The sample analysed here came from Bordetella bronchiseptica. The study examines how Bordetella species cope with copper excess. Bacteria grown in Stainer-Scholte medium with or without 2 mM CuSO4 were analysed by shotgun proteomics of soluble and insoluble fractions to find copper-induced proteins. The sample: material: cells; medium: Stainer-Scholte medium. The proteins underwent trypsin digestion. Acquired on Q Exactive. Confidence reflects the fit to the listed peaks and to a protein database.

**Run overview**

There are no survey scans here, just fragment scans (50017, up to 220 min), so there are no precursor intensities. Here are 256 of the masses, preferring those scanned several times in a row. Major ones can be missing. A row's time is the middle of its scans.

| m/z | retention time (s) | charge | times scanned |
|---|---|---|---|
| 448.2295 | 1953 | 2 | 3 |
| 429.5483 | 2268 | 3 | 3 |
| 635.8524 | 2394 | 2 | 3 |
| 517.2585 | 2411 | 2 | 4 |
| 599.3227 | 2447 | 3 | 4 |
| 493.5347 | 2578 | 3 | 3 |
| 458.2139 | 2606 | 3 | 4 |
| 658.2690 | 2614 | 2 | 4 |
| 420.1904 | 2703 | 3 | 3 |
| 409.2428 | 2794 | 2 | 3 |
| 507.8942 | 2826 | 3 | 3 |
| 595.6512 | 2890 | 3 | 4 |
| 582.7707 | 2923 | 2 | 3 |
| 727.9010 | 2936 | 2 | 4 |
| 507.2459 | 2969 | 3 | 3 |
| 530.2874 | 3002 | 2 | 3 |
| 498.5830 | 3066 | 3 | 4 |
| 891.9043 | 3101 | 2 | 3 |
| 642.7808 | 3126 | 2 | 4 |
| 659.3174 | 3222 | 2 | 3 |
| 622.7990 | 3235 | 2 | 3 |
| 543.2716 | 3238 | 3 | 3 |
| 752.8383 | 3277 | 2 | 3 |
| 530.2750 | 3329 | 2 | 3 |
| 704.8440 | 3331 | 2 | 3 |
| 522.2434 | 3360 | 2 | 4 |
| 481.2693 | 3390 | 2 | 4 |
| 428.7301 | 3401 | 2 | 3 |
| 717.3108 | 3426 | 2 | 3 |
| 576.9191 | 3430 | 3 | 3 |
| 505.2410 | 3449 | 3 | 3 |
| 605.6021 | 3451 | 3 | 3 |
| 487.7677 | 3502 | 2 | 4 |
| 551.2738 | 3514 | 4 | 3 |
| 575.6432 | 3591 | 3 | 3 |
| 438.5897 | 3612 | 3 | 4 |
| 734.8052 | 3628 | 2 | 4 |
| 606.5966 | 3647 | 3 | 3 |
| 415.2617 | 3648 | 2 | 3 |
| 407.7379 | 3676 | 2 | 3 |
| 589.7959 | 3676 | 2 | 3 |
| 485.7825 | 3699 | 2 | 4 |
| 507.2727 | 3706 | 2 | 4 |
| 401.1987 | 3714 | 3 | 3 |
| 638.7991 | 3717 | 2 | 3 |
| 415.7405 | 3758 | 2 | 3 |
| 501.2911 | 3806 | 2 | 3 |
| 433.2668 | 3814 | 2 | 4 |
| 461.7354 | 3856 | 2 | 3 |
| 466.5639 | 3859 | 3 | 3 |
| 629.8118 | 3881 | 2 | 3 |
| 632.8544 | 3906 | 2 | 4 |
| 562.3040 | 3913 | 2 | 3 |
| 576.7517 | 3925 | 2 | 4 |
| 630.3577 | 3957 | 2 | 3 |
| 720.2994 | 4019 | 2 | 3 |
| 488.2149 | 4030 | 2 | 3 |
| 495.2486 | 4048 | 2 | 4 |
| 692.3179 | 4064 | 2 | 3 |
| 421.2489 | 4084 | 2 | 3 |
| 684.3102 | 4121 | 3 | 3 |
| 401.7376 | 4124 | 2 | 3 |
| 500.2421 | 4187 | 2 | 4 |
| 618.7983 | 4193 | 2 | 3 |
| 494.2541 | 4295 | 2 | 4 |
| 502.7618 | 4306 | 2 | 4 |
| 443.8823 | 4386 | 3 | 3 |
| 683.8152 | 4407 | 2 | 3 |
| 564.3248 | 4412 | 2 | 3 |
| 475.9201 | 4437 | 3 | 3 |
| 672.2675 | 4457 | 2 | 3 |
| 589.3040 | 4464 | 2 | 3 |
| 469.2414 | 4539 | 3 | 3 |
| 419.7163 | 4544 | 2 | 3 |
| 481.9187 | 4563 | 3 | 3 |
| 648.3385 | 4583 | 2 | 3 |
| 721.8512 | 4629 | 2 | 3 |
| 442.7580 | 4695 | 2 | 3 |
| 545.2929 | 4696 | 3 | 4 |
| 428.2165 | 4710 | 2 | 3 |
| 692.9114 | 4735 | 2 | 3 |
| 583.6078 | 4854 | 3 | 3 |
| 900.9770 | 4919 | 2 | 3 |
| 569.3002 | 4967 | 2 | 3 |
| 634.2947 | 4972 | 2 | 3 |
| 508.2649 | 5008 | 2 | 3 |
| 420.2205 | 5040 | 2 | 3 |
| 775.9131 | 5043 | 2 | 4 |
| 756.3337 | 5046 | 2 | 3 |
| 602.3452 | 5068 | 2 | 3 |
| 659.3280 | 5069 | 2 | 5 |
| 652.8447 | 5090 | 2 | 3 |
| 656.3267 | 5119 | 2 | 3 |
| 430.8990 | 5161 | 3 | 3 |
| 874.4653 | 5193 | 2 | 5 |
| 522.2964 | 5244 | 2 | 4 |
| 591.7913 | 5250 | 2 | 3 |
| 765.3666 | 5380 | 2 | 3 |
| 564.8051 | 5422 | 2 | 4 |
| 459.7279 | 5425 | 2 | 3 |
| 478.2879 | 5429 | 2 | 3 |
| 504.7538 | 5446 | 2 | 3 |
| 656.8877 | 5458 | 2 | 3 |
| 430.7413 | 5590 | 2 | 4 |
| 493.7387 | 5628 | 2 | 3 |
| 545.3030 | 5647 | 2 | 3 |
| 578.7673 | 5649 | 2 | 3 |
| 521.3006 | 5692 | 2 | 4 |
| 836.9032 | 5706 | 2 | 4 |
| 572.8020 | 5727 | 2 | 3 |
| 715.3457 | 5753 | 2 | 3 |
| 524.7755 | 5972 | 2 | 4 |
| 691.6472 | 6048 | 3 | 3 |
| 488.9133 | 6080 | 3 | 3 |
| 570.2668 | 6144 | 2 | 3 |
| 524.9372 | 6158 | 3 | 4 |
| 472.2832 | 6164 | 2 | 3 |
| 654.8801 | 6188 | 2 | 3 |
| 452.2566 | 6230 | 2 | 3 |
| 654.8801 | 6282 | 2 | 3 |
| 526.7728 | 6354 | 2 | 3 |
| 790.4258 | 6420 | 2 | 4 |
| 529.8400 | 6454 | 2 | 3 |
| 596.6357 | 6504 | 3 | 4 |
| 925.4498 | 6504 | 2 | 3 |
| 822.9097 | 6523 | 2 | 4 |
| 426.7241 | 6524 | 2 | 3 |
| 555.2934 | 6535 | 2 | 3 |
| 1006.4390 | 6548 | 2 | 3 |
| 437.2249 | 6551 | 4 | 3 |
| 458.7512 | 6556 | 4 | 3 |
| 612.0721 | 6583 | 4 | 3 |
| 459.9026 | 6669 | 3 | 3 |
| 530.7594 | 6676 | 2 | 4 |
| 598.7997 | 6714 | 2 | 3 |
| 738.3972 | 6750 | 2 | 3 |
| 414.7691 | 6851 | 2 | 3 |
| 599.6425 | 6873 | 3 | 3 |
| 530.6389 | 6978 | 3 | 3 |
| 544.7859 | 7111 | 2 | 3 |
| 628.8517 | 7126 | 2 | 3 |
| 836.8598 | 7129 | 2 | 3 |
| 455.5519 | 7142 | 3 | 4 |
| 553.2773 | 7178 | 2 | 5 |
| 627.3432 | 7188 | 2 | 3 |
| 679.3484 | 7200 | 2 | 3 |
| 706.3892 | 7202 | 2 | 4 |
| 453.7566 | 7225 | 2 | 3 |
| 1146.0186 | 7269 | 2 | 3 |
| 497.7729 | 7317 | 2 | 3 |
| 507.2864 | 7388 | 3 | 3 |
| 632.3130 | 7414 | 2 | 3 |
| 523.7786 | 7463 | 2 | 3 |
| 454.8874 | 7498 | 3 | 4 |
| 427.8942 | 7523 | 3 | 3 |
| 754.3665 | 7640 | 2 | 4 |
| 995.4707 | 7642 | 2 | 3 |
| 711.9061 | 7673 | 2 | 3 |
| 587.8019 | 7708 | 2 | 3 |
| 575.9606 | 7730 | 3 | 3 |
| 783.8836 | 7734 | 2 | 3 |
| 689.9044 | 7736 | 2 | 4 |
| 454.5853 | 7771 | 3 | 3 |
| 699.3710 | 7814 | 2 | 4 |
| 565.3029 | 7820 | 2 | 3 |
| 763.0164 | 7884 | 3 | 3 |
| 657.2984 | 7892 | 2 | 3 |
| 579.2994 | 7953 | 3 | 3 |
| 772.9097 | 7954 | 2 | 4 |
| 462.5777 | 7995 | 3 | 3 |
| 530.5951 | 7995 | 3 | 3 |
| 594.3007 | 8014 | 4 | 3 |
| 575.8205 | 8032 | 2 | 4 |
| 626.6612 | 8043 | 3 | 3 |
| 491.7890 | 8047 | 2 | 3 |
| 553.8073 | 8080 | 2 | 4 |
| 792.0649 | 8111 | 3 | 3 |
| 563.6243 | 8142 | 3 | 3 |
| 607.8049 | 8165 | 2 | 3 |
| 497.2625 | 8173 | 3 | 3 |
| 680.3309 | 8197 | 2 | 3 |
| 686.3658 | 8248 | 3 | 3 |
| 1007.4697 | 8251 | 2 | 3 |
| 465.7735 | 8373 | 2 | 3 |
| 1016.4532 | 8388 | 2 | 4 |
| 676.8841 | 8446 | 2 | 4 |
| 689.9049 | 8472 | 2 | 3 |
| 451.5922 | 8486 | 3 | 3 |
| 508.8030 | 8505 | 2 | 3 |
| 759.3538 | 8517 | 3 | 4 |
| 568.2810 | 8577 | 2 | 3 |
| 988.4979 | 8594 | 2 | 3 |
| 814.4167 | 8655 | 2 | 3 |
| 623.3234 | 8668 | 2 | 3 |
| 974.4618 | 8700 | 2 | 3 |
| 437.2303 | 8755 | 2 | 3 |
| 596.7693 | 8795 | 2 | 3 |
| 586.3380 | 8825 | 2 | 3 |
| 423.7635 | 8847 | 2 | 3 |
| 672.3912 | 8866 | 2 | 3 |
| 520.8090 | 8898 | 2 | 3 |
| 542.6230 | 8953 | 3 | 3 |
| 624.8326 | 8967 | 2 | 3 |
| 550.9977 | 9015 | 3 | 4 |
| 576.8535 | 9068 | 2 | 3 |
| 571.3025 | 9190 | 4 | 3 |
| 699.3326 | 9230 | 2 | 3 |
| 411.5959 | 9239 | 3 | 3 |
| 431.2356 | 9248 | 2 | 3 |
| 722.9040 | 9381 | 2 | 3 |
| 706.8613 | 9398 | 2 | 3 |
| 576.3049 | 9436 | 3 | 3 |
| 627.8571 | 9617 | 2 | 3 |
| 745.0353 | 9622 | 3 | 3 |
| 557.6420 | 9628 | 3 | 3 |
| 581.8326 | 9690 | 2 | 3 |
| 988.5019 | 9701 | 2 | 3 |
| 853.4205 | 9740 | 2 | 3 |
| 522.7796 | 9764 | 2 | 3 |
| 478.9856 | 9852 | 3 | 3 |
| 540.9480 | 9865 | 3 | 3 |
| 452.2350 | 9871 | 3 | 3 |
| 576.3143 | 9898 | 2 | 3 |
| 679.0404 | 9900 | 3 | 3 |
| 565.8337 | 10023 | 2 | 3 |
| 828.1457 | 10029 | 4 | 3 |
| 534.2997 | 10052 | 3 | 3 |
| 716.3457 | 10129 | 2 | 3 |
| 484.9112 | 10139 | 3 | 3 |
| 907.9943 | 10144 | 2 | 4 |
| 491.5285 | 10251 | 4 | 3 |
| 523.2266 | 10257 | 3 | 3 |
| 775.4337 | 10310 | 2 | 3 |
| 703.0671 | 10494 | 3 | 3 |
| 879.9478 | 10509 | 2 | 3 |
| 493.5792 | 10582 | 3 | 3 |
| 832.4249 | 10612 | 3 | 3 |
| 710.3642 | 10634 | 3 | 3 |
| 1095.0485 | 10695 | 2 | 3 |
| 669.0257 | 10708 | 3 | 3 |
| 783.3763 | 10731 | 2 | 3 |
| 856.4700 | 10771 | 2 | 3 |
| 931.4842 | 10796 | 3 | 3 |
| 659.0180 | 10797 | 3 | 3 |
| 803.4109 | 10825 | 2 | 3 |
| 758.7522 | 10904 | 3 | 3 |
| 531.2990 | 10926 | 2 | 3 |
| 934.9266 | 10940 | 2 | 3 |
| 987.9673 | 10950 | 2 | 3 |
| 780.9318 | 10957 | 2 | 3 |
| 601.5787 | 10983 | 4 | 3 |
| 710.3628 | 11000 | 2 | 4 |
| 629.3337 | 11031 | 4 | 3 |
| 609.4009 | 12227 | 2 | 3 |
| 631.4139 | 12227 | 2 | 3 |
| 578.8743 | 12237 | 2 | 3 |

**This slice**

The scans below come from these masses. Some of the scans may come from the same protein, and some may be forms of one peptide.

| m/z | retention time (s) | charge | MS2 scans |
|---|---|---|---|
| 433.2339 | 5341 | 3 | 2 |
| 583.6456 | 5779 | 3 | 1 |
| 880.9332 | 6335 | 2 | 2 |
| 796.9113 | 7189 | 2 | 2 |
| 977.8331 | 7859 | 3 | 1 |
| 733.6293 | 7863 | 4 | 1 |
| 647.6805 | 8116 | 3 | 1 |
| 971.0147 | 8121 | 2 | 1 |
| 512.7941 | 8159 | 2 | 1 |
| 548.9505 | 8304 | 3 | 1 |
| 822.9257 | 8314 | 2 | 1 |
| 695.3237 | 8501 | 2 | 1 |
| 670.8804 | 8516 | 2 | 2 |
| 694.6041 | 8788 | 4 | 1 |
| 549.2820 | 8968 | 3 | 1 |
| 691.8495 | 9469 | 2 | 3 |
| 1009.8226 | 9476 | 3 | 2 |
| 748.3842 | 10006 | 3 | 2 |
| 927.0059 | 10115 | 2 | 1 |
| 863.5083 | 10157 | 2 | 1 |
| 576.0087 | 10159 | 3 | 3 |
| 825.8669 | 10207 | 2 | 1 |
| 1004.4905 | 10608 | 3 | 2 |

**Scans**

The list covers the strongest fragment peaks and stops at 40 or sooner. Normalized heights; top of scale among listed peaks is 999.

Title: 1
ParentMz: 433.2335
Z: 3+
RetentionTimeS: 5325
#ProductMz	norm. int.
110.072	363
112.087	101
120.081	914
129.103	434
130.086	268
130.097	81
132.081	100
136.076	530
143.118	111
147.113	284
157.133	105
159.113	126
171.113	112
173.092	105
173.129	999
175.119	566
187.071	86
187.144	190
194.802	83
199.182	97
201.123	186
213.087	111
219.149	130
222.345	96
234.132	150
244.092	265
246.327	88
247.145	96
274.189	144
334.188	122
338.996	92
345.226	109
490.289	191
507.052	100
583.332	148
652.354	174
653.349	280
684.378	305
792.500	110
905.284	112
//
Matched peaks:
* 175.119 = y1 +R
* 345.226 = y3 +LG
* 583.332 = y5 +TH
* 684.378 = y6 +T
* 201.123 = b2 +SI
* 173.129 = a2
* 244.092 = int. ADG
* 110.072 = imm. H
* 112.087 = imm. R-NH3
Proposed peptide: SIADGAVTTHLGR
Confidence in the match: very likely, 90%
Source protein: Serine/threonine dehydratase (L490_3823, A0ABR4RAH2)

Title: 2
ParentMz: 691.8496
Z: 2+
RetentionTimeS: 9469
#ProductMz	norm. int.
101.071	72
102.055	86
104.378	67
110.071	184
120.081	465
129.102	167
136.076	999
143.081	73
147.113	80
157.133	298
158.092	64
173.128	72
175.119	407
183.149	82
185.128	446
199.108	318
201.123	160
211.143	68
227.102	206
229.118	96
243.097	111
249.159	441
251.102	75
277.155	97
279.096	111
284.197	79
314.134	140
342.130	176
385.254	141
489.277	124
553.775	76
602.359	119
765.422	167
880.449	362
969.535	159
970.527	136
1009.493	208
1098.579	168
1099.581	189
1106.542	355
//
Matched peaks:
* 175.119 = y1 +R
* 489.277 = y4 +NTV
* 602.359 = y5 +I
* 765.422 = y6 +Y
* 880.449 = y7 +D
* 1009.493 = y8 +E
* 1106.542 = y9 +P
* 553.775 = y9++
* 277.155 = b2 +YL
* 158.092 = y1-NH3
* 249.159 = a2
* 173.128 = int. TV-CO
* 183.149 = int. LP-CO
* 199.108 = int. PE-CO
* 201.123 = int. TV
* 211.143 = int. LP
* 227.102 = int. PE
* 251.102 = int. DY-CO
* 279.096 = int. DY
* 342.130 = int. PED
* 102.055 = imm. E
* 136.076 = imm. Y
Proposed peptide: YLPEDYINTVR
Confidence in the match: near certain, 99%
Source protein: DNA topoisomerase (topB_1, A0ABR4RIT1)
Another precursor seems to contribute: ALVEGGEVIEPLR, charge 2, m/z 691.38; its peaks: b2 185.128, b3 284.197, y3 385.254, y9 969.535, y10 1098.579

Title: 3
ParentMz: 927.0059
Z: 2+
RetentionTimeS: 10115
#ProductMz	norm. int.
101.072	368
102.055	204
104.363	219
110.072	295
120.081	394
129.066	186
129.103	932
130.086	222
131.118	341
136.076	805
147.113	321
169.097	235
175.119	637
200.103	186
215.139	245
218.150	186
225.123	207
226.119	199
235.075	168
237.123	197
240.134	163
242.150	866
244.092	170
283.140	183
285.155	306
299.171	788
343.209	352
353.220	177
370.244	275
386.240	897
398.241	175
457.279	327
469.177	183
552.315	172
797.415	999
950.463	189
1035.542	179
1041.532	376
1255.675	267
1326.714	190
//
Matched peaks:
* 147.113 = y1 +K
* 218.150 = y2 +A
* 386.240 = y4 +PA
* 457.279 = y5 +A
* 797.415 = y8 +PQD
* 1041.532 = y10 +IM
* 1255.675 = y12 +TI
* 1326.714 = y13 +A
* 242.150 = b2 +LQ
* 299.171 = b3 +G
* 398.241 = b4 +V
* 129.103 = y1-H2O
* 130.086 = y1-NH3
* 225.123 = b2-NH3
* 370.244 = a4
* 169.097 = int. AP
* 200.103 = int. QA
* 215.139 = int. TI
* 226.119 = int. PQ
* 240.134 = int. APA
* 244.092 = int. QD
* 285.155 = int. QGV
* 101.072 = imm. Q
Proposed peptide: LQGVQATIIMPQDAPAAK picked at isotope +1
Confidence in the match: near certain, 99%
Source protein: Serine/threonine dehydratase (L490_3823, A0ABR4RAH2)

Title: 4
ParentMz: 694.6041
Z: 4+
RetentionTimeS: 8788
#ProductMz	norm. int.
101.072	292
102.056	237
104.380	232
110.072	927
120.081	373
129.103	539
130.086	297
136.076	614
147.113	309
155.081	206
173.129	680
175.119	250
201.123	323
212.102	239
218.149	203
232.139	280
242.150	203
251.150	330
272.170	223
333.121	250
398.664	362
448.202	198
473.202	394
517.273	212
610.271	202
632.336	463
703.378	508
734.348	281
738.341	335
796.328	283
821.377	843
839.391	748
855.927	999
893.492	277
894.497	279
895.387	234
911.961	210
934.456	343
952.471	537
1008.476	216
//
Matched peaks:
* 147.113 = y1 +K
* 218.149 = y2 +A
* 632.336 = y7
* 703.378 = y8 +A
* 855.927 = y17++
* 251.150 = b2 +LH
* 738.341 = b7
* 839.391 = b8 +T
* 952.471 = b9 +L
* 129.103 = y1-H2O
* 130.086 = y1-NH3
* 201.123 = y2-NH3
* 821.377 = b8-H2O
* 934.456 = b9-H2O
* 242.150 = int. IAG
* 473.202 = int. PPYD
* 101.072 = imm. Q
* 102.056 = imm. E
* 110.072 = imm. H
* 136.076 = imm. Y
Proposed peptide: LHEETGATLIPPYDHADVIAGQGTAAK
Confidence in the match: very likely, 90%
Source protein: Serine/threonine dehydratase (L490_3823, A0ABR4RAH2)

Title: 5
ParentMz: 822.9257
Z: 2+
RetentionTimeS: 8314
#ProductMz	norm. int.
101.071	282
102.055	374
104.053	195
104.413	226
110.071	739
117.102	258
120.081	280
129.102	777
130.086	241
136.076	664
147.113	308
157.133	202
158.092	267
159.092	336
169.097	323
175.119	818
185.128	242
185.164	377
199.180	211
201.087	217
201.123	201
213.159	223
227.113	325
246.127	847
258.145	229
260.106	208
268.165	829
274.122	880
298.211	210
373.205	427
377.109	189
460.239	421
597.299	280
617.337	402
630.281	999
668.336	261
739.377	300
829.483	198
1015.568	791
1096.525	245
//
Matched peaks:
* 175.119 = y1 +R
* 617.337 = y6
* 829.483 = y8 +LV
* 1015.568 = y9 +W
* 630.281 = b6
* 158.092 = y1-NH3
* 227.113 = b2-NH3
* 102.055 = imm. E
* 159.092 = imm. W
Proposed peptide: SRAEADWLVGINGTR
Confidence in the match: very likely, 90%
Source protein: DNA topoisomerase (topB_1, A0ABR4RIT1)

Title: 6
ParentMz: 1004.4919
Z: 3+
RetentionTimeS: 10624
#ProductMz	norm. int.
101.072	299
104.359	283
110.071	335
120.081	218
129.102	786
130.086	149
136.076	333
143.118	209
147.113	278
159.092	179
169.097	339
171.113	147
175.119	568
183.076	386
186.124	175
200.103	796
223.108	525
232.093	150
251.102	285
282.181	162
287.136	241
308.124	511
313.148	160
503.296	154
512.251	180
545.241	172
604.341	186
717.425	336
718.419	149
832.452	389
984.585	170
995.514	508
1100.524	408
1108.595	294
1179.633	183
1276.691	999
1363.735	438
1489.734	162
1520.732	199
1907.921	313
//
Matched peaks:
* 175.119 = y1 +R
* 503.296 = y4 +SLQ
* 604.341 = y5 +T
* 717.425 = y6 +L
* 832.452 = y7 +D
* 995.514 = y8 +Y
* 1108.595 = y9 +L
* 1179.633 = y10 +A
* 1276.691 = y11 +P
* 200.103 = b2 +AQ
* 287.136 = b3 +S
* 183.076 = b2-NH3
* 512.251 = b6-H2O
* 169.097 = int. PA
* 232.093 = int. SGS
* 282.181 = int. PAL
* 545.241 = int. PSTQM
* 101.072 = imm. Q
* 136.076 = imm. Y
Proposed peptide: AQSGSVTEESKPSTQMSPALYDLTSLQR
Confidence in the match: very likely, 90%
Source protein: DNA topoisomerase (topB_1, A0ABR4RIT1)

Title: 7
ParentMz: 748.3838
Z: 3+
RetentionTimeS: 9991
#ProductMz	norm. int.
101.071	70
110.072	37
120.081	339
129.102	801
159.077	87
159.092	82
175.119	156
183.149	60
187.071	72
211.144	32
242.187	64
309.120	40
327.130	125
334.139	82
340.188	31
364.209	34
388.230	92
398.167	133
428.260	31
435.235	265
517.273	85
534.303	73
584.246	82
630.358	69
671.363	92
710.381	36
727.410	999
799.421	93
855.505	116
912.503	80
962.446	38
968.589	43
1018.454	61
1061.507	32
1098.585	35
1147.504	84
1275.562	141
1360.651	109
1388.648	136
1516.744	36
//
Matched peaks:
* 175.119 = y1 +R
* 388.230 = y4 +AAA
* 517.273 = y5 +E
* 630.358 = y6 +L
* 727.410 = y7 +P
* 364.209 = y7++
* 855.505 = y8 +K
* 428.260 = y8++
* 968.589 = y9 +L
* 187.071 = b2 +DA
* 334.139 = b3 +F
* 1018.454 = b9
* 1147.504 = b10 +E
* 1275.562 = b11 +Q
* 1388.648 = b12 +L
* 1516.744 = b13 +K
* 710.381 = y7-NH3
* 159.077 = a2
* 1360.651 = a12
* 183.149 = int. PL-CO
* 211.144 = int. PL
* 242.187 = int. LK
* 340.188 = int. PLE
* 101.071 = imm. Q
* 120.081 = imm. F
Proposed peptide: DAFANLRDDEQLKPLEAAAR
Confidence in the match: near certain, 99%
Source protein: DNA topoisomerase (topB_1, A0ABR4RIT1)

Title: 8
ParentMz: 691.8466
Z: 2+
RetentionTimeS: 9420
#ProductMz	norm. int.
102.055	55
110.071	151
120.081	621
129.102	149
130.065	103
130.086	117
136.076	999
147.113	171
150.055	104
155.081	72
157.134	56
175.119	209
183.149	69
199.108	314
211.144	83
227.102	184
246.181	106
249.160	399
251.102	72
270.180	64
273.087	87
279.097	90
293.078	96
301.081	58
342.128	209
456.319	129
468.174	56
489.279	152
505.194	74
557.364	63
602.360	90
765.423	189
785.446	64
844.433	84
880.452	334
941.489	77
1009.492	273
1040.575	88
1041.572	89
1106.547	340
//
The same precursor as scan 2. The peaks in common include that scan's y1, y4, y5, y6, y7, y8 and y9.
Matched peaks:
* 175.119 = y1 +R
* 489.279 = y4 +NTV
* 602.360 = y5 +I
* 765.423 = y6 +Y
* 880.452 = y7 +D
* 1009.492 = y8 +E
* 1106.547 = y9 +P
* 249.160 = a2
* 183.149 = int. LP-CO
* 199.108 = int. PE-CO
* 211.144 = int. LP
* 227.102 = int. PE
* 251.102 = int. DY-CO
* 279.097 = int. DY
* 342.128 = int. PED
* 505.194 = int. PEDY
* 102.055 = imm. E
* 136.076 = imm. Y
Proposed peptide: YLPEDYINTVR
Confidence in the match: very likely, 90%
Source protein: DNA topoisomerase (topB_1, A0ABR4RIT1)

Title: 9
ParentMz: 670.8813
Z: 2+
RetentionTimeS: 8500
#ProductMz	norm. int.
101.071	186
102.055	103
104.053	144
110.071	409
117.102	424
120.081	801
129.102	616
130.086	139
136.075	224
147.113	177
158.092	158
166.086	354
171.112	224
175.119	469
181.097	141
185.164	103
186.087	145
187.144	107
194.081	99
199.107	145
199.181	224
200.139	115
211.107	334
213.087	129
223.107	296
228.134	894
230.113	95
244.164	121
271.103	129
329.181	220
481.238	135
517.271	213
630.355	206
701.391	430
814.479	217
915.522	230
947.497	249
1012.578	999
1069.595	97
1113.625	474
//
Matched peaks:
* 175.119 = y1 +R
* 517.271 = y4 +VNE
* 630.355 = y5 +I
* 701.391 = y6 +A
* 814.479 = y7 +L
* 915.522 = y8 +T
* 1012.578 = y9 +P
* 1113.625 = y10 +T
* 228.134 = b2 +VQ
* 329.181 = b3 +T
* 158.092 = y1-NH3
* 211.107 = b2-NH3
* 200.139 = a2
* 171.112 = int. TP-CO
* 181.097 = int. TP-H2O
* 199.107 = int. TP
* 230.113 = int. QT
* 101.071 = imm. Q
* 102.055 = imm. E
Proposed peptide: VQTPTLAIVNER
Confidence in the match: near certain, 99%
Source protein: DNA topoisomerase (topB_1, A0ABR4RIT1)

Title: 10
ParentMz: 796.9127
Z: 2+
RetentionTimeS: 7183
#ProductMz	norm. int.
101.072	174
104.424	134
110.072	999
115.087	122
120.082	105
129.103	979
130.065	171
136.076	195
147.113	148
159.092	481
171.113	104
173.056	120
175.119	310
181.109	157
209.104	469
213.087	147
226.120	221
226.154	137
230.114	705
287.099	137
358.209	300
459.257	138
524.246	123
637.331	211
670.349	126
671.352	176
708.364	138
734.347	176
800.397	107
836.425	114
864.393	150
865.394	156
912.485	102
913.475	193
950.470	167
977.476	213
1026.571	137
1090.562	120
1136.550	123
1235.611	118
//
Matched peaks:
* 230.114 = y2 +PN
* 358.209 = y3 +K
* 209.104 = b2 +HA
* 524.246 = b5 +DTV
* 637.331 = b6 +L
* 708.364 = b7 +A
* 836.425 = b8 +Q
* 950.470 = b9 +N
* 1136.550 = b10 +W
* 1235.611 = b11 +V
* 213.087 = y2-NH3
* 181.109 = a2
* 226.154 = int. KP
* 101.072 = imm. Q
* 110.072 = imm. H
* 159.092 = imm. W
Proposed peptide: HADTVLAQNWVKPN
Confidence in the match: near certain, 99%
Source protein: DNA topoisomerase (topB_1, A0ABR4RIT1)

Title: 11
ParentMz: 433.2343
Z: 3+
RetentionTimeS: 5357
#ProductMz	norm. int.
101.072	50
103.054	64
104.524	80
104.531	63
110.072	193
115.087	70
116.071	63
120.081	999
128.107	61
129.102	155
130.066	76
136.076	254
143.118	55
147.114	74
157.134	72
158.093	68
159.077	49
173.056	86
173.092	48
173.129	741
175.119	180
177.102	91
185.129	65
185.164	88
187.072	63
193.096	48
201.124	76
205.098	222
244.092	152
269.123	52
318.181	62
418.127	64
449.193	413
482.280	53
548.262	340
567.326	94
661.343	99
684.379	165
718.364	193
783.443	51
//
The same precursor as scan 1. Shared peaks include scan 1's b2, y1 and y6.
Matched peaks:
* 175.119 = y1 +R
* 482.280 = y4 +HLG
* 684.379 = y6 +TT
* 783.443 = y7 +V
* 201.124 = b2 +SI
* 158.093 = y1-NH3
* 173.129 = a2
* 244.092 = int. ADG
* 110.072 = imm. H
Proposed peptide: SIADGAVTTHLGR
Confidence in the match: very likely, 90%
Source protein: Serine/threonine dehydratase (L490_3823, A0ABR4RAH2)
Another precursor seems to contribute: FGLVGC[Carbamidomethyl]GR, charge 2, m/z 433.22; its peaks: b2 205.098, b3 318.181, y4 449.193, y5 548.262, y6 661.343, y7 718.364

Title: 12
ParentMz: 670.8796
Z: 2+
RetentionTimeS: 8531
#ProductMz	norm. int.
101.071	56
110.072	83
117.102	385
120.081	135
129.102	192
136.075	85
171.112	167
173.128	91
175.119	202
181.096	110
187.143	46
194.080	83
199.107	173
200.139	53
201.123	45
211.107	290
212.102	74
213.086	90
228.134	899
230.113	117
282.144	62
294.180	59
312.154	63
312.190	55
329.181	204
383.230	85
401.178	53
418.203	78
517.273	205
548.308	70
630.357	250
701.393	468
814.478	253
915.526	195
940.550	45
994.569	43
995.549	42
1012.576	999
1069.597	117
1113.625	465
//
The same precursor as scan 9. Shared peaks include that scan's y1, y4, y5, y6, y7, y8, y9 and y10.
Matched peaks:
* 175.119 = y1 +R
* 418.203 = y3 +NE
* 517.273 = y4 +V
* 630.357 = y5 +I
* 701.393 = y6 +A
* 814.478 = y7 +L
* 915.526 = y8 +T
* 1012.576 = y9 +P
* 1113.625 = y10 +T
* 228.134 = b2 +VQ
* 329.181 = b3 +T
* 401.178 = y3-NH3
* 994.569 = y9-H2O
* 995.549 = y9-NH3
* 548.308 = y10-H2O++
* 211.107 = b2-NH3
* 312.154 = b3-NH3
* 200.139 = a2
* 171.112 = int. TP-CO
* 181.096 = int. TP-H2O
* 199.107 = int. TP
* 212.102 = int. QT-H2O
* 230.113 = int. QT
* 294.180 = int. PTL-H2O
* 312.190 = int. PTL
* 383.230 = int. PTLA
* 101.071 = imm. Q
Proposed peptide: VQTPTLAIVNER
Confidence in the match: near certain, 99%
Source protein: DNA topoisomerase (topB_1, A0ABR4RIT1)

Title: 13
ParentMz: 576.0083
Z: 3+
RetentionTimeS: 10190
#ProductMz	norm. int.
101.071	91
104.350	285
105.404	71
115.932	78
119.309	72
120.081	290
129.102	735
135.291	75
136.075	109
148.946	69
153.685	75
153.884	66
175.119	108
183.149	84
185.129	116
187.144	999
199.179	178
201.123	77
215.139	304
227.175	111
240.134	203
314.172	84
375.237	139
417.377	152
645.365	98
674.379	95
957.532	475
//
Matched peaks:
* 175.119 = y1 +R
* 375.237 = y3 +IS
* 674.379 = y6 +ALD
* 957.532 = y9 +PSV
* 215.139 = b2 +TL
* 187.144 = a2
* 185.129 = int. IA
* 199.179 = int. LI-CO
* 201.123 = int. IS
* 227.175 = int. LI
* 314.172 = int. IAE
Proposed peptide: TLIIAEKPSVALDISR
Confidence in the match: very likely, 90%
Source protein: DNA topoisomerase (topB_1, A0ABR4RIT1)

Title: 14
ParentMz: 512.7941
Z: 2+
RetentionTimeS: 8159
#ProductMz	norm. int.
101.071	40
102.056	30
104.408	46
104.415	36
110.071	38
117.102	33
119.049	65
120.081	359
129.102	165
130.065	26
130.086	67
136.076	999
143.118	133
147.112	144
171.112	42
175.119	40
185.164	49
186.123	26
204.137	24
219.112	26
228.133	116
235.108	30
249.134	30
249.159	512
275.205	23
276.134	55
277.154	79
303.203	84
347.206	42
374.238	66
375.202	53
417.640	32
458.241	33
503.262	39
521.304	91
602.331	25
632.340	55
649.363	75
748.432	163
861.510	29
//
Matched peaks:
* 147.112 = y1 +K
* 303.203 = y3 +GV
* 374.238 = y4 +A
* 521.304 = y5 +F
* 649.363 = y6 +Q
* 748.432 = y7 +V
* 861.510 = y8 +I
* 277.154 = b2 +YI
* 129.102 = y1-H2O
* 130.086 = y1-NH3
* 632.340 = y6-NH3
* 249.159 = a2
* 219.112 = int. FA
* 228.133 = int. VQ
* 276.134 = int. QF
* 375.202 = int. VQF
* 101.071 = imm. Q
* 120.081 = imm. F
* 136.076 = imm. Y
Proposed peptide: YIVQFAGVK
Confidence in the match: near certain, 99%
Source protein: DNA topoisomerase (topB_1, A0ABR4RIT1)

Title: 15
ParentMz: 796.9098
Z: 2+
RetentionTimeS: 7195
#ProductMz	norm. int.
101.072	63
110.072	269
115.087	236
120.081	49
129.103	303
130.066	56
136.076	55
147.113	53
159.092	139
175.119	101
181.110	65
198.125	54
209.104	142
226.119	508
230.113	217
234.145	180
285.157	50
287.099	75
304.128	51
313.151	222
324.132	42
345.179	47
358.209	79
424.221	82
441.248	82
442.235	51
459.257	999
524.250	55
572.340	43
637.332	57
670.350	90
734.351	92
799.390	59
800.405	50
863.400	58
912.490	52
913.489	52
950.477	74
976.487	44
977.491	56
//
The same precursor as scan 10 and at about the same time. Recurring here: that scan's b2, b5, b6, b9, y2 and y3.
Matched peaks:
* 230.113 = y2 +PN
* 358.209 = y3 +K
* 209.104 = b2 +HA
* 324.132 = b3 +D
* 524.250 = b5 +TV
* 637.332 = b6 +L
* 950.477 = b9 +AQN
* 181.110 = a2
* 101.072 = imm. Q
* 110.072 = imm. H
* 159.092 = imm. W
Proposed peptide: HADTVLAQNWVKPN
Confidence in the match: near certain, 99%
Source protein: DNA topoisomerase (topB_1, A0ABR4RIT1)

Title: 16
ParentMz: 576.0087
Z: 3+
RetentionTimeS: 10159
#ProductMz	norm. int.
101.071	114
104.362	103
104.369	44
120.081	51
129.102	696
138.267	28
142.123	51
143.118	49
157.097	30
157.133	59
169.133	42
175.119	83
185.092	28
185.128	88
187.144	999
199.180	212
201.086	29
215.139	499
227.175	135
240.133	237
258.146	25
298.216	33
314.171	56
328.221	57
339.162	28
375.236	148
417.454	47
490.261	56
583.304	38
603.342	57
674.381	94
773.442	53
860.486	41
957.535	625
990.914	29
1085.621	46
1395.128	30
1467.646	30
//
The same precursor as scan 13. Shared peaks include that scan's b2, y1, y3, y6 and y9.
Matched peaks:
* 175.119 = y1 +R
* 375.236 = y3 +IS
* 490.261 = y4 +D
* 603.342 = y5 +L
* 674.381 = y6 +A
* 773.442 = y7 +V
* 860.486 = y8 +S
* 957.535 = y9 +P
* 1085.621 = y10 +K
* 215.139 = b2 +TL
* 328.221 = b3 +I
* 187.144 = a2
* 157.097 = int. PS-CO
* 157.133 = int. IA-CO
* 185.092 = int. PS
* 185.128 = int. IA
* 199.180 = int. LI-CO
* 201.086 = int. AE
* 227.175 = int. LI
* 240.133 = int. EK-H2O
* 258.146 = int. EK
* 314.171 = int. IAE
* 583.304 = int. PSVALD
Proposed peptide: TLIIAEKPSVALDISR
Confidence in the match: near certain, 99%
Source protein: DNA topoisomerase (topB_1, A0ABR4RIT1)

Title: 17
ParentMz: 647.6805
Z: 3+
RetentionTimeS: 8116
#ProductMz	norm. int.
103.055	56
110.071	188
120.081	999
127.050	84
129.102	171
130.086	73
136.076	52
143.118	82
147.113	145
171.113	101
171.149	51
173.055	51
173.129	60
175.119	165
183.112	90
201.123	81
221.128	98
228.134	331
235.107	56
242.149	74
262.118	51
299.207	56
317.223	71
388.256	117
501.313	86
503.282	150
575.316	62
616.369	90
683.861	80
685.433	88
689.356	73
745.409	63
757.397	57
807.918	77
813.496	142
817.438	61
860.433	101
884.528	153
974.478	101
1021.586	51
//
Matched peaks:
* 175.119 = y1 +R
* 501.313 = y5
* 685.433 = y7 +AI
* 813.496 = y8 +Q
* 884.528 = y9 +A
* 1021.586 = y10 +H
* 683.861 = y14++
* 757.397 = y15++ +F
* 807.918 = y16++ +T
* 228.134 = b3 +AGV
* 575.316 = b6 +VTF
* 173.129 = int. VT-CO
* 183.112 = int. VT-H2O
* 201.123 = int. VT
* 235.107 = int. FS
* 110.071 = imm. H
* 120.081 = imm. F
Proposed peptide: AGVVTFSSGNHAQAIALAAR
Confidence in the match: near certain, 99%
Source protein: Serine/threonine dehydratase (L490_3823, A0ABR4RAH2)

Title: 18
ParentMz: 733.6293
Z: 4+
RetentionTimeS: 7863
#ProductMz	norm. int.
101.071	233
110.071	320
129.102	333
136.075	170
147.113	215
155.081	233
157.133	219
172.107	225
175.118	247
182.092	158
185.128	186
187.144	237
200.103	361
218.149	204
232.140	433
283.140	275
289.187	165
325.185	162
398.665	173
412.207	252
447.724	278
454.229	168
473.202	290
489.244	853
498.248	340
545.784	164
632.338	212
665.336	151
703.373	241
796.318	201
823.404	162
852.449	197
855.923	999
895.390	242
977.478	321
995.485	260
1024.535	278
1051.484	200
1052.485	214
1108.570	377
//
Relative to scan 4, the neutral mass is about 156.10 Da heavier. The peaks in common include scan 4's y1, y2, y7, y8 and y17++. Shifted by that mass: scan 4's b8 to 995.485 (b9 here), b9 to 1108.570 (b10 here).
Matched peaks:
* 147.113 = y1 +K
* 218.149 = y2 +A
* 289.187 = y3 +A
* 632.338 = y7
* 703.373 = y8 +A
* 855.923 = y17++
* 665.336 = b5
* 823.404 = b7 +TG
* 412.207 = b7++
* 447.724 = b8++ +A
* 995.485 = b9 +T
* 498.248 = b9++
* 1108.570 = b10 +L
* 129.102 = y1-H2O
* 977.478 = b9-H2O
* 489.244 = b9-H2O++
* 545.784 = b10-H2O++
* 157.133 = int. IA-CO
* 185.128 = int. IA
* 473.202 = int. PPYD
* 101.071 = imm. Q
* 110.071 = imm. H
* 136.075 = imm. Y
Proposed peptide: RLHEETGATLIPPYDHADVIAGQGTAAK
Confidence in the match: very likely, 90%
Source protein: Serine/threonine dehydratase (L490_3823, A0ABR4RAH2)

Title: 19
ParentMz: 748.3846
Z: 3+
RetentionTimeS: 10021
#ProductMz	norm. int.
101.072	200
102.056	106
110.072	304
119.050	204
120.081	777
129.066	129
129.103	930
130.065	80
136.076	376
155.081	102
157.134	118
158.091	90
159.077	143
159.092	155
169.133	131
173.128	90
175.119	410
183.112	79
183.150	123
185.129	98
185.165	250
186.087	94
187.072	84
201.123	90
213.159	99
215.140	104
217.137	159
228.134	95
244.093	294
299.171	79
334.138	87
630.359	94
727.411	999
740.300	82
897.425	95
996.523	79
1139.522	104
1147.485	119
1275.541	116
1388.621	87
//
The same precursor as scan 7. Shared peaks include that scan's b2, b3, b10, b11, b12, y1, y6 and y7.
Matched peaks:
* 175.119 = y1 +R
* 630.359 = y6
* 727.411 = y7 +P
* 187.072 = b2 +DA
* 334.138 = b3 +F
* 1147.485 = b10
* 1275.541 = b11 +Q
* 1388.621 = b12 +L
* 158.091 = y1-NH3
* 159.077 = a2
* 299.171 = int. ANL
* 101.072 = imm. Q
* 102.056 = imm. E
* 120.081 = imm. F
Proposed peptide: DAFANLRDDEQLKPLEAAAR
Confidence in the match: very likely, 90%
Source protein: DNA topoisomerase (topB_1, A0ABR4RIT1)

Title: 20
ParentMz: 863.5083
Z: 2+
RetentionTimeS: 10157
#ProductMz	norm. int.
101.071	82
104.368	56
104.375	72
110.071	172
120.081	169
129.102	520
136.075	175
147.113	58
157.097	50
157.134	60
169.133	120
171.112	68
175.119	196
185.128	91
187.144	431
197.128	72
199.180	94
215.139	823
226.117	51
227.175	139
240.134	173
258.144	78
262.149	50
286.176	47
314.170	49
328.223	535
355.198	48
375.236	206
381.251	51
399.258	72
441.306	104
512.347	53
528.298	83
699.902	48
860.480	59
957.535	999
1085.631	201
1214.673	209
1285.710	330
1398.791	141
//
The same neutral mass as scan 13, in a different charge state. Recurring here: that scan's b2, y1, y3 and y9.
Matched peaks:
* 175.119 = y1 +R
* 262.149 = y2 +S
* 375.236 = y3 +I
* 860.480 = y8
* 957.535 = y9 +P
* 1085.631 = y10 +K
* 1214.673 = y11 +E
* 1285.710 = y12 +A
* 1398.791 = y13 +I
* 699.902 = y13++
* 215.139 = b2 +TL
* 328.223 = b3 +I
* 441.306 = b4 +I
* 512.347 = b5 +A
* 197.128 = b2-H2O
* 187.144 = a2
* 157.134 = int. IA-CO
* 171.112 = int. VA
* 185.128 = int. IA
* 199.180 = int. LI-CO
* 227.175 = int. LI
* 240.134 = int. EK-H2O
* 258.144 = int. EK
* 314.170 = int. IAE
* 355.198 = int. EKP
Proposed peptide: TLIIAEKPSVALDISR
Confidence in the match: near certain, 99%
Source protein: DNA topoisomerase (topB_1, A0ABR4RIT1)

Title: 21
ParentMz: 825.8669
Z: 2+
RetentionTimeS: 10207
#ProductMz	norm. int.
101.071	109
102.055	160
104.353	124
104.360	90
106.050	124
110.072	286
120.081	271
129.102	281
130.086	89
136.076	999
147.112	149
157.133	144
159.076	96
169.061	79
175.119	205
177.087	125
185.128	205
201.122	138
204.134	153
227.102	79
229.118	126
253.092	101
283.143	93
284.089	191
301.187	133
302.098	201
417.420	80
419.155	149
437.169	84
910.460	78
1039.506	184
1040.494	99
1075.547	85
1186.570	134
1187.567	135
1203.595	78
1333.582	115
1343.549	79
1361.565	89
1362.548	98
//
Matched peaks:
* 106.050 = y1 +S
* 177.087 = y2 +A
* 910.460 = y8
* 1039.506 = y9 +E
* 1186.570 = y10 +F
* 302.098 = b3 +EGD
* 1361.565 = b11
* 169.061 = b2-H2O
* 284.089 = b3-H2O
* 1343.549 = b11-H2O
* 102.055 = a1
* 159.076 = a2
* 157.133 = int. LA-CO
* 185.128 = int. LA
* 120.081 = imm. F
* 136.076 = imm. Y
* 1187.567 = y10 isotope
Proposed peptide: EGDYFESDRYVLAS
Confidence in the match: near certain, 99%
Source protein: DNA topoisomerase (topB_1, A0ABR4RIT1)

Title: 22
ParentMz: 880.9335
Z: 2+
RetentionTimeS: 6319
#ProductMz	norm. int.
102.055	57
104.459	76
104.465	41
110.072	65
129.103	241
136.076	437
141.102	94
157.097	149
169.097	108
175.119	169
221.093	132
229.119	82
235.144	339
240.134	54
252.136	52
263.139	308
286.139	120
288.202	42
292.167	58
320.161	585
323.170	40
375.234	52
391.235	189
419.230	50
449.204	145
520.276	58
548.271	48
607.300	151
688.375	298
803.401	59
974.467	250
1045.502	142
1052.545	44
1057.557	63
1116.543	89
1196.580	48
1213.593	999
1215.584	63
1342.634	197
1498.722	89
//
Matched peaks:
* 175.119 = y1 +R
* 288.202 = y2 +L
* 375.234 = y3 +S
* 688.375 = y6 +GQQ
* 803.401 = y7 +D
* 974.467 = y9 +GN
* 1045.502 = y10 +A
* 1116.543 = y11 +A
* 1213.593 = y12 +P
* 607.300 = y12++
* 1342.634 = y13 +E
* 1498.722 = y15 +GV
* 263.139 = b2 +VY
* 320.161 = b3 +G
* 419.230 = b4 +V
* 548.271 = b5 +E
* 235.144 = a2
* 292.167 = a3
* 391.235 = a4
* 520.276 = a5
* 129.103 = int. GV-CO
* 141.102 = int. PA-CO
* 157.097 = int. GV
* 169.097 = int. PA
* 221.093 = int. YG
* 229.119 = int. VE
* 240.134 = int. PAA
* 286.139 = int. GVE
* 449.204 = int. YGVE
* 102.055 = imm. E
* 136.076 = imm. Y
Proposed peptide: VYGVEPAAGNDGQQSLR
Confidence in the match: near certain, 99%
Source protein: Serine/threonine dehydratase (L490_3823, A0ABR4RAH2)

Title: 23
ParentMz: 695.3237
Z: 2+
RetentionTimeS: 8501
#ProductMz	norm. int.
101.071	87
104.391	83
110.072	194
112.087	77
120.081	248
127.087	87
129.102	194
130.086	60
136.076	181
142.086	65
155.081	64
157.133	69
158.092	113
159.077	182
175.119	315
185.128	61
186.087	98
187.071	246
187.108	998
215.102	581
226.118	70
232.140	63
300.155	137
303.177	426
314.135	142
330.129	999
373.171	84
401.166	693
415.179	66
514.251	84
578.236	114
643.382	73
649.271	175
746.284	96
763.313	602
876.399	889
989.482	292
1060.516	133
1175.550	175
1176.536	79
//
Matched peaks:
* 175.119 = y1 +R
* 232.140 = y2 +G
* 303.177 = y3 +A
* 578.236 = y5 +C[Carbamidomethyl]D
* 649.271 = y6 +A
* 763.313 = y7 +N
* 876.399 = y8 +I
* 989.482 = y9 +I
* 1060.516 = y10 +A
* 1175.550 = y11 +D
* 215.102 = b2 +DV
* 330.129 = b3 +D
* 401.166 = b4 +A
* 514.251 = b5 +I
* 158.092 = y1-NH3
* 746.284 = y7-NH3
* 187.108 = a2
* 373.171 = a4
* 157.133 = int. AI-CO
* 159.077 = int. DA-CO
* 185.128 = int. AI
* 186.087 = int. NA
* 187.071 = int. DA
* 300.155 = int. DAI
* 112.087 = imm. R-NH3
Proposed peptide: DVDAIINAC[Carbamidomethyl]DAGR
Confidence in the match: near certain, 99%
Source protein: DNA topoisomerase (topB_1, A0ABR4RIT1)

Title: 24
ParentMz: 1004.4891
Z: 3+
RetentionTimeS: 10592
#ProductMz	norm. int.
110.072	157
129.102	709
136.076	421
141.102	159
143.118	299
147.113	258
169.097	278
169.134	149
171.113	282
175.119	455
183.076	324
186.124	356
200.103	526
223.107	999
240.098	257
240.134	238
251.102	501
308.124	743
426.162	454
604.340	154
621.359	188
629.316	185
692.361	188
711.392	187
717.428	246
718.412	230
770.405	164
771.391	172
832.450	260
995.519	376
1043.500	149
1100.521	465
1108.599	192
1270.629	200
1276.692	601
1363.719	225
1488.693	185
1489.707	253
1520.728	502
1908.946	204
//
Same precursor as scan 6. The peaks in common include that scan's b2, y1, y5, y6, y7, y8, y9 and y11.
Matched peaks:
* 175.119 = y1 +R
* 604.340 = y5
* 717.428 = y6 +L
* 832.450 = y7 +D
* 995.519 = y8 +Y
* 1108.599 = y9 +L
* 1276.692 = y11 +PA
* 1363.719 = y12 +S
* 200.103 = b2 +AQ
* 183.076 = b2-NH3
* 136.076 = imm. Y
Proposed peptide: AQSGSVTEESKPSTQMSPALYDLTSLQR
Confidence in the match: very likely, 90%
Source protein: DNA topoisomerase (topB_1, A0ABR4RIT1)

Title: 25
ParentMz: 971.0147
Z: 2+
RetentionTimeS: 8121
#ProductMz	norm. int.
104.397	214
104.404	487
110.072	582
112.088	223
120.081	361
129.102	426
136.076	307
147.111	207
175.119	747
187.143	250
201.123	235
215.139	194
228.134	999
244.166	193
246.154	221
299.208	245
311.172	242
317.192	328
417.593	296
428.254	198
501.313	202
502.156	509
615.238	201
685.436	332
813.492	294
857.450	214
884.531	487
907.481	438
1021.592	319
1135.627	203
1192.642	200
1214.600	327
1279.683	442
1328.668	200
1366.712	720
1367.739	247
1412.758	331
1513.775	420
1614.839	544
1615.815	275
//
Same neutral mass as scan 17, in a different charge state and at about the same time. The peaks in common include that scan's b3, y1, y5, y7, y8, y9 and y10.
Matched peaks:
* 175.119 = y1 +R
* 246.154 = y2 +A
* 317.192 = y3 +A
* 501.313 = y5 +AL
* 685.436 = y7 +AI
* 813.492 = y8 +Q
* 884.531 = y9 +A
* 1021.592 = y10 +H
* 1135.627 = y11 +N
* 1192.642 = y12 +G
* 1279.683 = y13 +S
* 1366.712 = y14 +S
* 1513.775 = y15 +F
* 1614.839 = y16 +T
* 857.450 = y17++ +V
* 228.134 = b3 +AGV
* 428.254 = b5 +VT
* 201.123 = int. VT
* 110.072 = imm. H
* 112.088 = imm. R-NH3
* 120.081 = imm. F
Proposed peptide: AGVVTFSSGNHAQAIALAAR
Confidence in the match: near certain, 99%
Source protein: Serine/threonine dehydratase (L490_3823, A0ABR4RAH2)

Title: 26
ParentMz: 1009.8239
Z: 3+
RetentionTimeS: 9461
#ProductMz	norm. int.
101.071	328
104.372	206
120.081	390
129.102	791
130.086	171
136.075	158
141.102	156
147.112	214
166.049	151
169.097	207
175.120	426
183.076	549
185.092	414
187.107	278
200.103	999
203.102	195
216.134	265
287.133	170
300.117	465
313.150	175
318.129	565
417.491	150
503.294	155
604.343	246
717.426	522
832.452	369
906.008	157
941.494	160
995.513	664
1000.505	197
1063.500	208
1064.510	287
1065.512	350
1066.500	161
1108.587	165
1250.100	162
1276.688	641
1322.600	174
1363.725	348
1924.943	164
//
Against scan 6, the neutral mass is about 16.00 Da heavier. Shared peaks include scan 6's y1, y4, y5, y6, y7, y8, y9 and y11.
Matched peaks:
* 175.120 = y1 +R
* 503.294 = y4 +SLQ
* 604.343 = y5 +T
* 717.426 = y6 +L
* 832.452 = y7 +D
* 995.513 = y8 +Y
* 1108.587 = y9 +L
* 1276.688 = y11 +PA
* 1363.725 = y12 +S
* 200.103 = b2 +AQ
* 287.133 = b3 +S
* 183.076 = b2-NH3
* 141.102 = int. PA-CO
* 169.097 = int. PA
* 185.092 = int. PS
* 187.107 = int. SV
* 216.134 = int. SK
* 101.071 = imm. Q
* 136.075 = imm. Y
Proposed peptide: AQSGSVTEESKPSTQM[Oxidation]SPALYDLTSLQR
Confidence in the match: very likely, 90%
Source protein: DNA topoisomerase (topB_1, A0ABR4RIT1)

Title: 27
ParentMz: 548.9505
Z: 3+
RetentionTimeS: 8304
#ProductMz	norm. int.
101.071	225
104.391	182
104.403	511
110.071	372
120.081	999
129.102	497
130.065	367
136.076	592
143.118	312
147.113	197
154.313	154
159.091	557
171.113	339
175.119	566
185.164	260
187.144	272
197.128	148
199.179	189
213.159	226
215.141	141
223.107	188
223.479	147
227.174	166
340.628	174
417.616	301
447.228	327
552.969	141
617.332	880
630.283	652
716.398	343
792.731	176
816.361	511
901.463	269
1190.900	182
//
Same neutral mass as scan 5, at another charge and at about the same time. Shared peaks include that scan's b6, y1 and y6.
Matched peaks:
* 175.119 = y1 +R
* 447.228 = y4 +NGT
* 617.332 = y6 +GI
* 716.398 = y7 +V
* 630.283 = b6
* 816.361 = b7 +W
* 159.091 = imm. W
Proposed peptide: SRAEADWLVGINGTR
Confidence in the match: very likely, 90%
Source protein: DNA topoisomerase (topB_1, A0ABR4RIT1)

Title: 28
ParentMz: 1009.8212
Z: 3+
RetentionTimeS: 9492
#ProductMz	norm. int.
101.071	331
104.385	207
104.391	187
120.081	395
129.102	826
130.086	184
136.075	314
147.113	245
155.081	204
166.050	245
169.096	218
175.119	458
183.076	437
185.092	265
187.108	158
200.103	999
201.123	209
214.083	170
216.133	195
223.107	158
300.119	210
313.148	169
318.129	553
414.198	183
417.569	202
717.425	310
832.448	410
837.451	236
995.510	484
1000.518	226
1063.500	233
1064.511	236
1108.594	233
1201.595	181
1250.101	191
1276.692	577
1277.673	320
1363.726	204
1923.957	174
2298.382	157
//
The same precursor as scan 26. Recurring here: that scan's b2, y1, y6, y7, y8, y9, y11 and y12.
Matched peaks:
* 175.119 = y1 +R
* 717.425 = y6
* 832.448 = y7 +D
* 995.510 = y8 +Y
* 1108.594 = y9 +L
* 1276.692 = y11 +PA
* 1363.726 = y12 +S
* 1923.957 = y17
* 200.103 = b2 +AQ
* 183.076 = b2-NH3
* 414.198 = int. PSTQ
* 101.071 = imm. Q
* 136.075 = imm. Y
Proposed peptide: AQSGSVTEESKPSTQM[Oxidation]SPALYDLTSLQR
Confidence in the match: very likely, 90%
Source protein: DNA topoisomerase (topB_1, A0ABR4RIT1)

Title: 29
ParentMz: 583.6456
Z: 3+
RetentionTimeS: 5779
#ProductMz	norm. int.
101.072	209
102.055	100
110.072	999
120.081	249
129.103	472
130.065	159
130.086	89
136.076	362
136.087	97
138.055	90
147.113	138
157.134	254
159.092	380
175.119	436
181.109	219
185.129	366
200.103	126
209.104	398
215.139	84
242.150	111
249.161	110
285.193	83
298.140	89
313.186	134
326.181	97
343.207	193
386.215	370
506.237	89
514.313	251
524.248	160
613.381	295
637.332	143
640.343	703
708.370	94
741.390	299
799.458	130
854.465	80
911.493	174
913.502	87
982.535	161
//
Compared with scan 10, the neutral mass is about 156.10 Da heavier. Recurring here: scan 10's b2, b5, b6 and b7. Moved by the same mass: that scan's y2 to 386.215 (y3 here), y3 to 514.313 (y4 here).
Matched peaks:
* 175.119 = y1 +R
* 386.215 = y3 +PN
* 514.313 = y4 +K
* 613.381 = y5 +V
* 799.458 = y6 +W
* 913.502 = y7 +N
* 209.104 = b2 +HA
* 524.248 = b5 +DTV
* 637.332 = b6 +L
* 708.370 = b7 +A
* 506.237 = b5-H2O
* 181.109 = a2
* 200.103 = int. AQ
* 101.072 = imm. Q
* 110.072 = imm. H
* 159.092 = imm. W
Proposed peptide: HADTVLAQNWVKPNR
Confidence in the match: near certain, 99%
Source protein: DNA topoisomerase (topB_1, A0ABR4RIT1)
Another precursor seems to contribute: LAAGLTPAEPAR, charge 2, m/z 583.83; its peaks: b2 185.129, b4 313.186, y3 343.207, y6 640.343, y7 741.390, y9 911.493, y10 982.535

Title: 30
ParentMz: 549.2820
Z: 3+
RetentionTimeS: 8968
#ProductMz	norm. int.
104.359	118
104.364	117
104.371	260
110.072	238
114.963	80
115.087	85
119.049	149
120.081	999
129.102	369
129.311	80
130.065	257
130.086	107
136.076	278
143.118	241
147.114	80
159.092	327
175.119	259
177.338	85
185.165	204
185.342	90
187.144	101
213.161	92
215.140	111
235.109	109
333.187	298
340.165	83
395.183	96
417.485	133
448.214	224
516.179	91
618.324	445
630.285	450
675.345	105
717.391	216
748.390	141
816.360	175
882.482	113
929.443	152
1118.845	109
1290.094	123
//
Compared with scan 5, this peptide measures about 0.99 Da heavier. Recurring here: that scan's b6 and y1. Moved by the same mass: that scan's y6 to 618.324.
Matched peaks:
* 175.119 = y1 +R
* 333.187 = y3 +GT
* 448.214 = y4 +N[Deamidated]
* 618.324 = y6 +GI
* 717.391 = y7 +V
* 630.285 = b6
* 816.360 = b7 +W
* 929.443 = b8 +L
* 159.092 = imm. W
Proposed peptide: SRAEADWLVGIN[Deamidated]GTR
Confidence in the match: near certain, 99%
Source protein: DNA topoisomerase (topB_1, A0ABR4RIT1)

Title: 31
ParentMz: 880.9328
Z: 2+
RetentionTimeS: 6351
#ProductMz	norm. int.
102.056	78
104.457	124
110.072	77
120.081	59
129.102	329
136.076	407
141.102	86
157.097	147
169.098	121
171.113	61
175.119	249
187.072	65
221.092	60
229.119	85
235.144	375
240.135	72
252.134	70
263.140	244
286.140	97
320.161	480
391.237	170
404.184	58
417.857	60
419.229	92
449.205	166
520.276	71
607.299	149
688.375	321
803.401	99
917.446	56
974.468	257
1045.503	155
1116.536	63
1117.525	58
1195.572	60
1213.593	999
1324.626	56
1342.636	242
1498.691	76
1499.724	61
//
The same precursor as scan 22. Recurring here: scan 22's y6, y7, y9, y10, y11, y12, y12++ and y13.
Matched peaks:
* 175.119 = y1 +R
* 688.375 = y6
* 803.401 = y7 +D
* 917.446 = y8 +N
* 974.468 = y9 +G
* 1045.503 = y10 +A
* 1116.536 = y11 +A
* 1213.593 = y12 +P
* 607.299 = y12++
* 1342.636 = y13 +E
* 263.140 = b2 +VY
* 320.161 = b3 +G
* 419.229 = b4 +V
* 1195.572 = y12-H2O
* 1324.626 = y13-H2O
* 235.144 = a2
* 391.237 = a4
* 129.102 = int. GV-CO
* 141.102 = int. PA-CO
* 157.097 = int. GV
* 169.098 = int. PA
* 221.092 = int. YG
* 229.119 = int. VE
* 240.135 = int. PAA
* 286.140 = int. GVE
* 449.205 = int. YGVE
* 102.056 = imm. E
* 136.076 = imm. Y
Proposed peptide: VYGVEPAAGNDGQQSLR
Confidence in the match: near certain, 99%
Source protein: Serine/threonine dehydratase (L490_3823, A0ABR4RAH2)

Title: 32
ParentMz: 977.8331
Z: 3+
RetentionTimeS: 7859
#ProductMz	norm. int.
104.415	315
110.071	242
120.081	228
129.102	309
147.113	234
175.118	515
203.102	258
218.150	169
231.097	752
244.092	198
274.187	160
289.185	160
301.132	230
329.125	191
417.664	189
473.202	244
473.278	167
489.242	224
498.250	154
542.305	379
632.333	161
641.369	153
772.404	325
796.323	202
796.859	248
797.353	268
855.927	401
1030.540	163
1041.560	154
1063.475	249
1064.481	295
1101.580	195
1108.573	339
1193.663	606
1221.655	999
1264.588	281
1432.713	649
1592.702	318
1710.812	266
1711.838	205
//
Same neutral mass as scan 18, at another charge and at about the same time. The peaks in common include that scan's b9++, b10, y1, y2, y3, y7 and y17++.
Matched peaks:
* 147.113 = y1 +K
* 218.150 = y2 +A
* 289.185 = y3 +A
* 632.333 = y7
* 1030.540 = y11
* 1101.580 = y12 +A
* 1710.812 = y17
* 855.927 = y17++
* 498.250 = b9++
* 1108.573 = b10 +L
* 1221.655 = b11 +I
* 129.102 = y1-H2O
* 489.242 = b9-H2O++
* 1193.663 = a11
* 473.202 = int. PPYD
* 110.071 = imm. H
Proposed peptide: RLHEETGATLIPPYDHADVIAGQGTAAK
Confidence in the match: very likely, 90%
Source protein: Serine/threonine dehydratase (L490_3823, A0ABR4RAH2)

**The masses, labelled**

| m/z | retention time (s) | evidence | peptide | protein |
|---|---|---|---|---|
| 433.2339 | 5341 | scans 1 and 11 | SIADGAVTTHLGR | Serine/threonine dehydratase (A0ABR4RAH2) |
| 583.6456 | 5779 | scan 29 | HADTVLAQNWVKPNR | DNA topoisomerase (A0ABR4RIT1) |
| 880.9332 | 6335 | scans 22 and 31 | VYGVEPAAGNDGQQSLR | Serine/threonine dehydratase (A0ABR4RAH2) |
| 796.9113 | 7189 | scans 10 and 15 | HADTVLAQNWVKPN | DNA topoisomerase (A0ABR4RIT1) |
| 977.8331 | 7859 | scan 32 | RLHEETGATLIPPYDHADVIAGQGTAAK | Serine/threonine dehydratase (A0ABR4RAH2) |
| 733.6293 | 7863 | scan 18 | RLHEETGATLIPPYDHADVIAGQGTAAK | Serine/threonine dehydratase (A0ABR4RAH2) |
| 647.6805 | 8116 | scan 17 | AGVVTFSSGNHAQAIALAAR | Serine/threonine dehydratase (A0ABR4RAH2) |
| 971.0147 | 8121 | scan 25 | AGVVTFSSGNHAQAIALAAR | Serine/threonine dehydratase (A0ABR4RAH2) |
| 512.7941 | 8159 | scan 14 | YIVQFAGVK | DNA topoisomerase (A0ABR4RIT1) |
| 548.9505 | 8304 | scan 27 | SRAEADWLVGINGTR | DNA topoisomerase (A0ABR4RIT1) |
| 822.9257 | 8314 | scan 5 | SRAEADWLVGINGTR | DNA topoisomerase (A0ABR4RIT1) |
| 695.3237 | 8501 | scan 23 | DVDAIINAC[Carbamidomethyl]DAGR | DNA topoisomerase (A0ABR4RIT1) |
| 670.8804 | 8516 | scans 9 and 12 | VQTPTLAIVNER | DNA topoisomerase (A0ABR4RIT1) |
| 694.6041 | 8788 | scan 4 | LHEETGATLIPPYDHADVIAGQGTAAK | Serine/threonine dehydratase (A0ABR4RAH2) |
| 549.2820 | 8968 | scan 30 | SRAEADWLVGIN[Deamidated]GTR | DNA topoisomerase (A0ABR4RIT1) |
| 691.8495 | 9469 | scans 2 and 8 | YLPEDYINTVR | DNA topoisomerase (A0ABR4RIT1) |
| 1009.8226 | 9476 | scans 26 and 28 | AQSGSVTEESKPSTQM[Oxidation]SPALYDLTSLQR | DNA topoisomerase (A0ABR4RIT1) |
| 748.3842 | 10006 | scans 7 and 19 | DAFANLRDDEQLKPLEAAAR | DNA topoisomerase (A0ABR4RIT1) |
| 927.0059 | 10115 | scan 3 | LQGVQATIIMPQDAPAAK picked at isotope +1 | Serine/threonine dehydratase (A0ABR4RAH2) |
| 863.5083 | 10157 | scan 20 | TLIIAEKPSVALDISR | DNA topoisomerase (A0ABR4RIT1) |
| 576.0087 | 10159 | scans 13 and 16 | TLIIAEKPSVALDISR | DNA topoisomerase (A0ABR4RIT1) |
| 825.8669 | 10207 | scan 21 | EGDYFESDRYVLAS | DNA topoisomerase (A0ABR4RIT1) |
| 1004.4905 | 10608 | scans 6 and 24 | AQSGSVTEESKPSTQMSPALYDLTSLQR | DNA topoisomerase (A0ABR4RIT1) |

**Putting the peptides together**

- Scans 1, 3, 4, 11, 17, 18, 22, 25, 31 and 32: 6 peptides of Serine/threonine dehydratase (L490_3823, A0ABR4RAH2). These scans cover residues 73-110, 137-164, 202-218 and 230-242 of its 322 residues.
- Scans 2, 5, 6, 7, 8, 9, 10, 12, 13, 14, 15, 16, 19, 20, 21, 23, 24, 26, 27, 28, 29 and 30: 11 peptides of DNA topoisomerase (topB_1, A0ABR4RIT1). These scans cover residues 4-19, 27-40, 95-107, 115-123, 141-175, 195-206, 270-297, 333-343 and 363-377 of its 875 residues.